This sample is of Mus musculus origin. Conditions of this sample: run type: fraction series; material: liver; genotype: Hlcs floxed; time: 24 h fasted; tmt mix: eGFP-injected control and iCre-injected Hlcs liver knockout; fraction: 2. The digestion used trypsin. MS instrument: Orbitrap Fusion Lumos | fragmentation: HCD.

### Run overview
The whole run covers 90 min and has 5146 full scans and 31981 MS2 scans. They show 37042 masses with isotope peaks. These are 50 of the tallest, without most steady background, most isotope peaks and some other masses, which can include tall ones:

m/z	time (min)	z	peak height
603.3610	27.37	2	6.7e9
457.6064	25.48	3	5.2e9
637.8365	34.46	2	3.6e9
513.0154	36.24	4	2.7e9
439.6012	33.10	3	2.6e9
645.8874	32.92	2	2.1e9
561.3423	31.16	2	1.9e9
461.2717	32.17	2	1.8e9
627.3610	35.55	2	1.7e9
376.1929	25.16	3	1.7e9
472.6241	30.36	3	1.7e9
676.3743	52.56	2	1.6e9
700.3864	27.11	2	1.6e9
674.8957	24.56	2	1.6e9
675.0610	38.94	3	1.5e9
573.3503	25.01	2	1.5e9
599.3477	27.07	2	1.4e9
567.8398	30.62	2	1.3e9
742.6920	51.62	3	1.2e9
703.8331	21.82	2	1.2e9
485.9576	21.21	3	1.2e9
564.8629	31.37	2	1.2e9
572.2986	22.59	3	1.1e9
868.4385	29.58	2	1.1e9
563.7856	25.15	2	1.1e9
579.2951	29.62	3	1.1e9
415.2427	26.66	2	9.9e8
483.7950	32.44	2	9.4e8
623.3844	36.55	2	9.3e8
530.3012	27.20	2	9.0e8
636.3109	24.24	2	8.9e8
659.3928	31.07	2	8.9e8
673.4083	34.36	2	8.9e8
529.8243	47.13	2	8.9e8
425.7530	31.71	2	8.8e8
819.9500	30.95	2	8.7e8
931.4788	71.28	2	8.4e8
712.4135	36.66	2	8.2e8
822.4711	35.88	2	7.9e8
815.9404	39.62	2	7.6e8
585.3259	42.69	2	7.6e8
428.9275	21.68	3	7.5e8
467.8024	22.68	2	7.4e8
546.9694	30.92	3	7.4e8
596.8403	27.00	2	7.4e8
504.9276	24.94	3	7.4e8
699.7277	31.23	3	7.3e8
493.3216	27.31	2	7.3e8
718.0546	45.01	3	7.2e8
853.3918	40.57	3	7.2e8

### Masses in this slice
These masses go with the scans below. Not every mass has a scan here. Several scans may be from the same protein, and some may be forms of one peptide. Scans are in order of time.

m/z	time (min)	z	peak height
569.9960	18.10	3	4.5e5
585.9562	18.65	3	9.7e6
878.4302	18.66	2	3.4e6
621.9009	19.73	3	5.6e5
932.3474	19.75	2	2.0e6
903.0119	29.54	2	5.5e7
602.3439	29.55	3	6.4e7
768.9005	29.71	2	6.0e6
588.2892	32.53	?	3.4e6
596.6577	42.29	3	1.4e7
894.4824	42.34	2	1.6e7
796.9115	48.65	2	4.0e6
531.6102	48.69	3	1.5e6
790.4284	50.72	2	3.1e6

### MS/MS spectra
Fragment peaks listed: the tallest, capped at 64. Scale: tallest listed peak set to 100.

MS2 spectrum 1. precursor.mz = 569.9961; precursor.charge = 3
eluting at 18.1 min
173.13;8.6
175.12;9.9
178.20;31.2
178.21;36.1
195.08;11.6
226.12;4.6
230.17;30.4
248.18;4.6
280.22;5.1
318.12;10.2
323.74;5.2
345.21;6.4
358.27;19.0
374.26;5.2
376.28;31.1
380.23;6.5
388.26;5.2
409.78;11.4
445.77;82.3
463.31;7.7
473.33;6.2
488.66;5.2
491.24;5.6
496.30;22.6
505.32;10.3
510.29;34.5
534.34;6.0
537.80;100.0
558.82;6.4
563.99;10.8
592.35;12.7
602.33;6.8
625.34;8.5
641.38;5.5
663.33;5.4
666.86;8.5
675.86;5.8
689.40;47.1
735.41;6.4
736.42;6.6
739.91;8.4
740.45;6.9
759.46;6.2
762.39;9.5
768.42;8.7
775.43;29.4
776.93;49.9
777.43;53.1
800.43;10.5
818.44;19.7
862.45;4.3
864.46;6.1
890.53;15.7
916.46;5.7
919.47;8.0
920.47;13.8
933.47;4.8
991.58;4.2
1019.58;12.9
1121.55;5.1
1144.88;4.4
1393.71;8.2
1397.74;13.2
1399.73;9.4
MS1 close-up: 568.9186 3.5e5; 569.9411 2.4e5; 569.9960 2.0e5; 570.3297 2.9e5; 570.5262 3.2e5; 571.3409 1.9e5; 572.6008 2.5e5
Matches:
  [TMT6plex]-K[TMT6plex]STDEPSEK[TMT6plex] (prob. 99%)
Peak labels: 376.28 y1; 505.32 y2; 592.35 y3; 689.40 y4; 345.21 y4++; 818.44 y5; 933.47 y6; 1121.55 y8; 388.26 b3++; 890.53 b4; 445.77 b4++; 1019.58 b5; 510.29 b5++; 558.82 b6++; 602.33 b7++; 666.86 b8++; 358.27 y1-H2O; 800.43 y5-H2O; 991.58 a5; 563.99 prec-H2O+++; 230.17 whole tag

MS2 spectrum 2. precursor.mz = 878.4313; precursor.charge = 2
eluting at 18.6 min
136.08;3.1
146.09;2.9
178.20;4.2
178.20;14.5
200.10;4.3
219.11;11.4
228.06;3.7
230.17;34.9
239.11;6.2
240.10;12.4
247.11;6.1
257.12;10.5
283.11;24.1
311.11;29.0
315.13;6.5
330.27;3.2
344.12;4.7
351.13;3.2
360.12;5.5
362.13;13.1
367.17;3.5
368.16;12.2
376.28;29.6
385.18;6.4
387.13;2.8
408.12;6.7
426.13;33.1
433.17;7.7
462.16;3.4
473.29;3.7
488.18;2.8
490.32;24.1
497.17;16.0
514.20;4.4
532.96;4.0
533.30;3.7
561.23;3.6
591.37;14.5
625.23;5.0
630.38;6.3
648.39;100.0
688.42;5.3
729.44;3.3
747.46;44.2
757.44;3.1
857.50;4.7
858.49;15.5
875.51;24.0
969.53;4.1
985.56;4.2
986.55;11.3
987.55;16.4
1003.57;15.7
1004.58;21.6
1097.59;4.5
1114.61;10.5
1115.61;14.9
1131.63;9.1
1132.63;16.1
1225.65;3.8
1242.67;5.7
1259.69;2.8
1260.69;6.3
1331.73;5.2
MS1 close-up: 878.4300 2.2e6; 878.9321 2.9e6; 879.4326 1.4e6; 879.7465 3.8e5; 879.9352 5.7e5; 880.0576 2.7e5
Matches:
  M[Oxidation]YDAQQQQVGTNK[TMT6plex] (prob. 99%)
Peak labels: 376.28 y1; 490.32 y2; 591.37 y3; 648.39 y4; 747.46 y5; 875.51 y6; 1003.57 y7; 1131.63 y8; 1259.69 y9; 311.11 b2; 426.13 b3; 497.17 b4; 625.23 b5; 473.29 y2-NH3; 630.38 y4-H2O; 729.44 y5-H2O; 857.50 y6-H2O; 858.49 y6-NH3; 985.56 y7-H2O; 986.55 y7-NH3; 1114.61 y8-NH3; 1242.67 y9-NH3; 247.11 b2-CH4SO; 362.13 b3-CH4SO; 408.12 b3-H2O; 433.17 b4-CH4SO; 561.23 b5-CH4SO; 283.11 a2; 200.10 AQ internal; 257.12 QQ internal; 315.13 DAQ internal; 385.18 QQQ internal; 136.08 Y immonium; 230.17 whole tag

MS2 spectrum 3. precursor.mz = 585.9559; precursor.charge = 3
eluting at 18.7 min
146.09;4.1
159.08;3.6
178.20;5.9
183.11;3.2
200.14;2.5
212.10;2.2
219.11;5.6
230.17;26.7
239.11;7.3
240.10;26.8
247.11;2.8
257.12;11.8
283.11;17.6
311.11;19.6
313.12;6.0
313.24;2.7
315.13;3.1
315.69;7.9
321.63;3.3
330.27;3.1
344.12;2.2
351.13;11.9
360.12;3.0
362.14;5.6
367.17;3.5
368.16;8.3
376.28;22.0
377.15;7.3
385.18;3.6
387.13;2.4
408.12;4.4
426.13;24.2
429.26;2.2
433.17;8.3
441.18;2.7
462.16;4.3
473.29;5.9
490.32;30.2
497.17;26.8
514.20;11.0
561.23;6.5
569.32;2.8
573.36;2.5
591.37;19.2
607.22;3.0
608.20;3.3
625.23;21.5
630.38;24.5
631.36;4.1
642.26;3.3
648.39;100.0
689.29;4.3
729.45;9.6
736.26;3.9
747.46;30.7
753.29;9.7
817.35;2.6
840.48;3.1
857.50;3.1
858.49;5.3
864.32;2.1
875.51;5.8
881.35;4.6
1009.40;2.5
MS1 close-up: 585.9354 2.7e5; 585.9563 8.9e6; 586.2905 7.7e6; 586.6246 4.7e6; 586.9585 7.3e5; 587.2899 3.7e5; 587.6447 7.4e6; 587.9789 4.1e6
Same neutral mass as scan 2, at another charge and at about the same time. The peaks in common include that scan's b4, b5, y1, y2, y3, y4, y5 and y6.
Matches:
  M[Oxidation]YDAQQQQVGTNK[TMT6plex] (prob. 99%)
Peak labels: 376.28 y1; 490.32 y2; 591.37 y3; 648.39 y4; 747.46 y5; 875.51 y6; 311.11 b2; 426.13 b3; 497.17 b4; 625.23 b5; 753.29 b6; 881.35 b7; 1009.40 b8; 473.29 y2-NH3; 573.36 y3-H2O; 630.38 y4-H2O; 631.36 y4-NH3; 315.69 y4-H2O++; 729.45 y5-H2O; 857.50 y6-H2O; 858.49 y6-NH3; 429.26 y6-H2O++; 247.11 b2-CH4SO; 362.14 b3-CH4SO; 408.12 b3-H2O; 433.17 b4-CH4SO; 561.23 b5-CH4SO; 607.22 b5-H2O; 608.20 b5-NH3; 689.29 b6-CH4SO; 736.26 b6-NH3; 817.35 b7-CH4SO; 864.32 b7-NH3; 283.11 a2; 159.08 GT internal; 257.12 QQ internal; 315.13 DAQ internal; 385.18 QQQ internal; 230.17 whole tag

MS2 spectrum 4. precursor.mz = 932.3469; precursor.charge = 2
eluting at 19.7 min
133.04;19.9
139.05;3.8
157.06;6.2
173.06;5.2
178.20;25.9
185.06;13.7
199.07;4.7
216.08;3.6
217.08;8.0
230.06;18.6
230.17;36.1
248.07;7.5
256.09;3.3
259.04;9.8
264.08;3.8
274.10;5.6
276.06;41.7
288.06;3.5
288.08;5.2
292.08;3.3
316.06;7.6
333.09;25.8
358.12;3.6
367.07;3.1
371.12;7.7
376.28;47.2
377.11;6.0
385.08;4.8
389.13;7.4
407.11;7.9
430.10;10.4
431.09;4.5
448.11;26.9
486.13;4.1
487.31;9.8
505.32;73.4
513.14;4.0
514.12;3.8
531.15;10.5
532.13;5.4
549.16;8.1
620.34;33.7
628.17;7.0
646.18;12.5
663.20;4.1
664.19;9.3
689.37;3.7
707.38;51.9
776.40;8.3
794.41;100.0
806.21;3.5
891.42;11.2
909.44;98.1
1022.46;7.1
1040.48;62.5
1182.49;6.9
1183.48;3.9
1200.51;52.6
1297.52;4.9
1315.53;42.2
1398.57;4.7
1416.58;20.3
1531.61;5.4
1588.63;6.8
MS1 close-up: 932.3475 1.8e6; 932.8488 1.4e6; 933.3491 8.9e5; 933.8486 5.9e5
Matches:
  C[Carbamidomethyl]DGDTDC[Carbamidomethyl]MDSSDEK[TMT6plex] (prob. 99%)
Peak labels: 376.28 y1; 505.32 y2; 620.34 y3; 707.38 y4; 794.41 y5; 909.44 y6; 1040.48 y7; 1200.51 y8; 1315.53 y9; 1416.58 y10; 1531.61 y11; 1588.63 y12; 276.06 b2; 333.09 b3; 448.11 b4; 549.16 b5; 664.19 b6; 487.31 y2-H2O; 689.37 y4-H2O; 776.40 y5-H2O; 891.42 y6-H2O; 1022.46 y7-H2O; 1182.49 y8-H2O; 1183.48 y8-NH3; 1297.52 y9-H2O; 1398.57 y10-H2O; 430.10 b4-H2O; 531.15 b5-H2O; 646.18 b6-H2O; 806.21 b7-H2O; 133.04 a1; 248.07 a2; 173.06 DG internal; 199.07 DT-H2O internal; 217.08 DT internal; 256.09 GDT-H2O internal; 264.08 C[Carbamidomethyl]M-CO internal; 274.10 GDT internal; 288.08 DGD internal; 292.08 C[Carbamidomethyl]M internal; 377.11 TDC[Carbamidomethyl] internal; 389.13 DGDT internal; 407.11 DC[Carbamidomethyl]M internal; 230.17 whole tag

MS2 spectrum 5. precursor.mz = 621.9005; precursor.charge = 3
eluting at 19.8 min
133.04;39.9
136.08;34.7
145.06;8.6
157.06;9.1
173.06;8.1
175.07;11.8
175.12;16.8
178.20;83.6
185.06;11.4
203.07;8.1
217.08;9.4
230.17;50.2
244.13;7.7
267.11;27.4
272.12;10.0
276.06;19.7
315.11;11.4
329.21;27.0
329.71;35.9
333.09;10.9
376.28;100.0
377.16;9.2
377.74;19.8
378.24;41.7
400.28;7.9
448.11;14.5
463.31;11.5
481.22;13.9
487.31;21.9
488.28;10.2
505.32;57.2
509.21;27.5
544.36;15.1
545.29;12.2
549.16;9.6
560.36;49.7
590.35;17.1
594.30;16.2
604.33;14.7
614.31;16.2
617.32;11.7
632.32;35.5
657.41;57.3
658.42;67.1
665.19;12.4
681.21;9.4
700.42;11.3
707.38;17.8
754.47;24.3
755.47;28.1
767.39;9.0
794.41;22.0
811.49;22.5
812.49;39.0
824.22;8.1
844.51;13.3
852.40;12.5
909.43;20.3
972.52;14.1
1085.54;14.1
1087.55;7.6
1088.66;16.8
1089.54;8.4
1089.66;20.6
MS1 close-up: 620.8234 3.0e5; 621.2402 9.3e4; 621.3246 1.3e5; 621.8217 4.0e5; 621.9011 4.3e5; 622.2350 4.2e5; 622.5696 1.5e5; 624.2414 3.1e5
Same neutral mass as scan 4, in a different charge state and at about the same time. Recurring here: scan 4's b3, b4, b5, y1, y2, y4, y5 and y6.
Matches:
  C[Carbamidomethyl]DGDTDC[Carbamidomethyl]MDSSDEK[TMT6plex] (prob. 99%)
Peak labels: 376.28 y1; 505.32 y2; 707.38 y4; 794.41 y5; 909.43 y6; 276.06 b2; 333.09 b3; 448.11 b4; 549.16 b5; 824.22 b7; 487.31 y2-H2O; 133.04 a1; 230.17 whole tag

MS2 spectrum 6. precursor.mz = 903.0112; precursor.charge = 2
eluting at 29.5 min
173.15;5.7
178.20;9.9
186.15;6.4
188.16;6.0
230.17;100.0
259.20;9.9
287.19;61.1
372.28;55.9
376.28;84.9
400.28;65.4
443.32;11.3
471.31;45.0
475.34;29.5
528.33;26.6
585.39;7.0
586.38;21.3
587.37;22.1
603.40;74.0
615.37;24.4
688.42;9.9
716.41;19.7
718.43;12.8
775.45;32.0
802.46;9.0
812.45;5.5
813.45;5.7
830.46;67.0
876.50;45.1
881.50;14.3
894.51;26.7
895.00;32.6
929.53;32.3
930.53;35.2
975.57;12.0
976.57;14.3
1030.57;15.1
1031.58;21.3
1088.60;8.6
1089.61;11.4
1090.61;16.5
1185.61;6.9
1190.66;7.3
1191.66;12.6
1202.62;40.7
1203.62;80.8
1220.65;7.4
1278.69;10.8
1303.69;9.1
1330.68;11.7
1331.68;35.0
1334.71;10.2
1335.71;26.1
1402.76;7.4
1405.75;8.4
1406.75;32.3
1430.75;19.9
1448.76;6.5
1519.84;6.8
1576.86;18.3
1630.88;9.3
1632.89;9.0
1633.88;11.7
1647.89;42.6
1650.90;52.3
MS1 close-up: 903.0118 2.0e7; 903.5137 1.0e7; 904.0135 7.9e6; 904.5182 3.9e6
Matches:
  [TMT6plex]-GIAGSTNVTGDQVK[TMT6plex] (prob. 99%)
Peak labels: 376.28 y1; 475.34 y2; 603.40 y3; 718.43 y4; 775.45 y5; 876.50 y6; 975.57 y7; 1089.61 y8; 1190.66 y9; 1334.71 y11; 1405.75 y12; 287.19 b1; 400.28 b2; 471.31 b3; 528.33 b4; 615.37 b5; 716.41 b6; 830.46 b7; 929.53 b8; 1030.57 b9; 1202.62 b11; 1330.68 b12; 585.39 y3-H2O; 586.38 y3-NH3; 812.45 b7-H2O; 259.20 a1; 372.28 a2; 443.32 a3; 587.37 a5; 688.42 a6; 802.46 a7; 230.17 whole tag; 813.45 b7-H2O isotope; 930.53 b8 isotope; 976.57 y7 isotope

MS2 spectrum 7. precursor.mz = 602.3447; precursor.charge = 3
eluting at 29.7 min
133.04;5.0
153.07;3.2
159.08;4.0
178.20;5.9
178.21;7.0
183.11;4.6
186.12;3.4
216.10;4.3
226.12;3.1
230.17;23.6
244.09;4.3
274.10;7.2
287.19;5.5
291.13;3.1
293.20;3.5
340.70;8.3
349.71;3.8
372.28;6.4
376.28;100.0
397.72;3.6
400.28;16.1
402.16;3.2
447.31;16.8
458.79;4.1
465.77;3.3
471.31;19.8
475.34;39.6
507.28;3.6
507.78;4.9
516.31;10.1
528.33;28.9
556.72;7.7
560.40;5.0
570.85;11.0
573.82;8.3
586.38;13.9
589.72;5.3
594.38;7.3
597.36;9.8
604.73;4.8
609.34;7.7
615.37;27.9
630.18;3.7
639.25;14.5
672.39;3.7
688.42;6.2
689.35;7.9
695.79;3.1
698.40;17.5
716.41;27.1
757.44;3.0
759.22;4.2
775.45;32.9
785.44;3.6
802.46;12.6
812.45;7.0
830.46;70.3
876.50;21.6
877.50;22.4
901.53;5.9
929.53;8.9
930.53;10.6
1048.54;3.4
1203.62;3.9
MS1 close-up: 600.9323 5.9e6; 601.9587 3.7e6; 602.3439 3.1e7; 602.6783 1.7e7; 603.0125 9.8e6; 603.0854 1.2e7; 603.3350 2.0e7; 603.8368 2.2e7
Same neutral mass as scan 6, in a different charge state and at about the same time. Shared peaks include that scan's b5, b6, b7, b8, y1, y2, y5 and y6.
Matches:
  [TMT6plex]-GIAGSTNVTGDQVK[TMT6plex] (prob. 99%)
Peak labels: 376.28 y1; 475.34 y2; 775.45 y5; 876.50 y6; 287.19 b1; 400.28 b2; 471.31 b3; 528.33 b4; 615.37 b5; 716.41 b6; 830.46 b7; 929.53 b8; 586.38 y3-NH3; 757.44 y5-H2O; 597.36 b5-H2O; 698.40 b6-H2O; 812.45 b7-H2O; 372.28 a2; 688.42 a6; 802.46 a7; 901.53 a8; 159.08 TG internal; 216.10 TN internal; 244.09 DQ internal; 274.10 TGD internal; 402.16 TGDQ internal; 230.17 whole tag; 877.50 y6 isotope

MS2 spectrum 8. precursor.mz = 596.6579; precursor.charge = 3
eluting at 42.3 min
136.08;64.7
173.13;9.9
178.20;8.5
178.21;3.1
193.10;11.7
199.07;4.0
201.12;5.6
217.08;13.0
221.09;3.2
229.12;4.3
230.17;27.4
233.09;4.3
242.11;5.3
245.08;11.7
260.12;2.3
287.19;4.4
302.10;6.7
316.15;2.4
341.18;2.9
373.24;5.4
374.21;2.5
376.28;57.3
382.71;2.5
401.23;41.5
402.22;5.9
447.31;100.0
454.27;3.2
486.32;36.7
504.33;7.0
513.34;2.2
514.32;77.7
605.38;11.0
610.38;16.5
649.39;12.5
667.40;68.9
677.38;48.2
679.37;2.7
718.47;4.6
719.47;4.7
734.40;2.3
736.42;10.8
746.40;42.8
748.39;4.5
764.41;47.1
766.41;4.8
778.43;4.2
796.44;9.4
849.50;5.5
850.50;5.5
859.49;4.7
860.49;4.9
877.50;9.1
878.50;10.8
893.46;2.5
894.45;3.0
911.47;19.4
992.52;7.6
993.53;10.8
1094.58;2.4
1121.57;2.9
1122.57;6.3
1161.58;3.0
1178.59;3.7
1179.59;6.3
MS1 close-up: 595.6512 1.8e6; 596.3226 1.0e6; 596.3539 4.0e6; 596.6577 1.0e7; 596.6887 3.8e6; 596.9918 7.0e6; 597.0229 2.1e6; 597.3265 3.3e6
Matches:
  [TMT6plex]-GNIYSLN[Deamidated]EGYAK[TMT6plex] (prob. 99%)
Peak labels: 376.28 y1; 447.31 y2; 610.38 y3; 667.40 y4; 796.44 y5; 911.47 y6; 287.19 b1; 401.23 b2; 514.32 b3; 677.38 b4; 764.41 b5; 877.50 b6; 992.52 b7; 1121.57 b8; 1178.59 b9; 649.39 y4-H2O; 778.43 y5-H2O; 893.46 y6-H2O; 894.45 y6-NH3; 746.40 b5-H2O; 859.49 b6-H2O; 373.24 a2; 486.32 a3; 736.42 a5; 849.50 a6; 173.13 SL-CO internal; 193.10 GY-CO internal; 201.12 SL internal; 217.08 N[Deamidated]E-CO internal; 221.09 GY internal; 229.12 LN[Deamidated] internal; 245.08 N[Deamidated]E internal; 302.10 N[Deamidated]EG internal; 316.15 SLN[Deamidated] internal; 136.08 Y immonium; 230.17 whole tag; 850.50 a6 isotope; 860.49 b6-H2O isotope

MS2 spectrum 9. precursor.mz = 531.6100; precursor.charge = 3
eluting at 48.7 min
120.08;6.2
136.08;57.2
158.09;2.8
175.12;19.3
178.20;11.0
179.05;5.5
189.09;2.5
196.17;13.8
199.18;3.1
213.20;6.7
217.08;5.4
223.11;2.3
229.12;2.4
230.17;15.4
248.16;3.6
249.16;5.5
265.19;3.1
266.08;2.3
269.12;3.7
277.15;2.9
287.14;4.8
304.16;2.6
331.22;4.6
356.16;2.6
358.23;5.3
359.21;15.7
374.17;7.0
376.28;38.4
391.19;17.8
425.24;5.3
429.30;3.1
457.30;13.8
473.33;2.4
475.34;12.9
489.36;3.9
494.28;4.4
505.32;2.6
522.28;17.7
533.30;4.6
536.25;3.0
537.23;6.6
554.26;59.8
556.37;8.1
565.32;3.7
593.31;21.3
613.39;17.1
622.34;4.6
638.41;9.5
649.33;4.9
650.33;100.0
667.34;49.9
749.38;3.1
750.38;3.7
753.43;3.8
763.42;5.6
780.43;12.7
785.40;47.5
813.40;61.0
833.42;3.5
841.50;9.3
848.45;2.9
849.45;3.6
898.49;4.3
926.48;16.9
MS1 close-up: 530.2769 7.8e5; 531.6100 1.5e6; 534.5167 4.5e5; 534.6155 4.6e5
Matches:
  [TMT6plex]-EYAGYLLYSER (prob. 99%)
Peak labels: 175.12 y1; 304.16 y2; 391.19 y3; 554.26 y4; 667.34 y5; 780.43 y6; 359.21 b1; 522.28 b2; 593.31 b3; 650.33 b4; 813.40 b5; 926.48 b6; 158.09 y1-NH3; 287.14 y2-NH3; 374.17 y3-NH3; 536.25 y4-H2O; 537.23 y4-NH3; 649.33 y5-H2O; 331.22 a1; 494.28 a2; 565.32 a3; 622.34 a4; 785.40 a5; 898.49 a6; 189.09 SE-CO internal; 217.08 SE internal; 249.16 YL-CO internal; 277.15 YL internal; 136.08 Y immonium; 230.17 whole tag

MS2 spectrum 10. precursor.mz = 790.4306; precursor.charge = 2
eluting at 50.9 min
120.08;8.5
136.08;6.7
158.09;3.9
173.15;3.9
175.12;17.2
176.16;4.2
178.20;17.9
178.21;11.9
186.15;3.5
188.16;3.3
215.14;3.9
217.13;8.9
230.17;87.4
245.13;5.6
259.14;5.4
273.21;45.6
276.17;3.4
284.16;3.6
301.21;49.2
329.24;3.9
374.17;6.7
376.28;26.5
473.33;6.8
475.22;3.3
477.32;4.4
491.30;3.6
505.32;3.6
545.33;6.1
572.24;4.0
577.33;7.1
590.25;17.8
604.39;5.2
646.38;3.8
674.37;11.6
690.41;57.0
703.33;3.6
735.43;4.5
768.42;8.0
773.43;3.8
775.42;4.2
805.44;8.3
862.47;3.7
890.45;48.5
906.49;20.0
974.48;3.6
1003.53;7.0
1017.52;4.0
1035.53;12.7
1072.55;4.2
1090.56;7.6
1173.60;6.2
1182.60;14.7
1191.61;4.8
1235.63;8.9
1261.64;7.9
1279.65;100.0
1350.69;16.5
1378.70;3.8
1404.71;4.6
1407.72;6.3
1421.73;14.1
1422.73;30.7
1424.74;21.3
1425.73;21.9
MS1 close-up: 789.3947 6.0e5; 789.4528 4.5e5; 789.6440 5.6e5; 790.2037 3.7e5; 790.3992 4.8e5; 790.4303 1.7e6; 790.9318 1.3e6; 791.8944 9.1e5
Matches:
  [TMT6plex]-APFETDISTLTR (prob. 99%)
Peak labels: 175.12 y1; 276.17 y2; 577.33 y5; 690.41 y6; 805.44 y7; 906.49 y8; 1035.53 y9; 1182.60 y10; 1279.65 y11; 301.21 b1; 545.33 b3; 674.37 b4; 775.42 b5; 890.45 b6; 1003.53 b7; 1090.56 b8; 1191.61 b9; 158.09 y1-NH3; 259.14 y2-NH3; 1017.52 y9-H2O; 1261.64 y11-H2O; 1072.55 b8-H2O; 1173.60 b9-H2O; 273.21 a1; 215.14 TL internal; 217.13 PF-CO internal; 245.13 PF internal; 374.17 PFE internal; 475.22 PFET internal; 590.25 PFETD internal; 703.33 PFETDI internal; 120.08 F immonium; 230.17 whole tag

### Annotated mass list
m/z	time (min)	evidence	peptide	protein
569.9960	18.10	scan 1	[TMT6plex]-K[TMT6plex]STDEPSEK[TMT6plex]	Fbp1
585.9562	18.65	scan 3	M[Oxidation]YDAQQQQVGTNK[TMT6plex]	Lrp1
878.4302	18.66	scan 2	M[Oxidation]YDAQQQQVGTNK[TMT6plex]	Lrp1
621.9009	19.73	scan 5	C[Carbamidomethyl]DGDTDC[Carbamidomethyl]MDSSDEK[TMT6plex]	Lrp1
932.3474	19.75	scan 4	C[Carbamidomethyl]DGDTDC[Carbamidomethyl]MDSSDEK[TMT6plex]	Lrp1
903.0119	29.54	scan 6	[TMT6plex]-GIAGSTNVTGDQVK[TMT6plex]	Fbp1
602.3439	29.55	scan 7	[TMT6plex]-GIAGSTNVTGDQVK[TMT6plex]	Fbp1
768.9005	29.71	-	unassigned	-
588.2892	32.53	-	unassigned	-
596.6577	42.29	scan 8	[TMT6plex]-GNIYSLN[Deamidated]EGYAK[TMT6plex]	Fbp1
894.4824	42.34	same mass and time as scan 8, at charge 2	[TMT6plex]-GNIYSLN[Deamidated]EGYAK[TMT6plex]	Fbp1
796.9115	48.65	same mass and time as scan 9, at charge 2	[TMT6plex]-EYAGYLLYSER	Lrp1
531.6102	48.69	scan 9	[TMT6plex]-EYAGYLLYSER	Lrp1
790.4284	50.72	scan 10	[TMT6plex]-APFETDISTLTR	Fbp1

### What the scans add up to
- Scans 1, 6, 7, 8 and 10: 4 peptides of Fructose-1,6-bisphosphatase 1 (Fbp1, Q9QXD6). These scans cover residues 5-16, 59-72, 143-151 and 207-218 of its 338 residues.
- Scans 2, 3, 4, 5 and 9: 3 peptides of Prolow-density lipoprotein receptor-related protein 1 (Lrp1, Q91ZX7). These scans cover residues 795-807, 1083-1096 and 2197-2207 of its 4545 residues.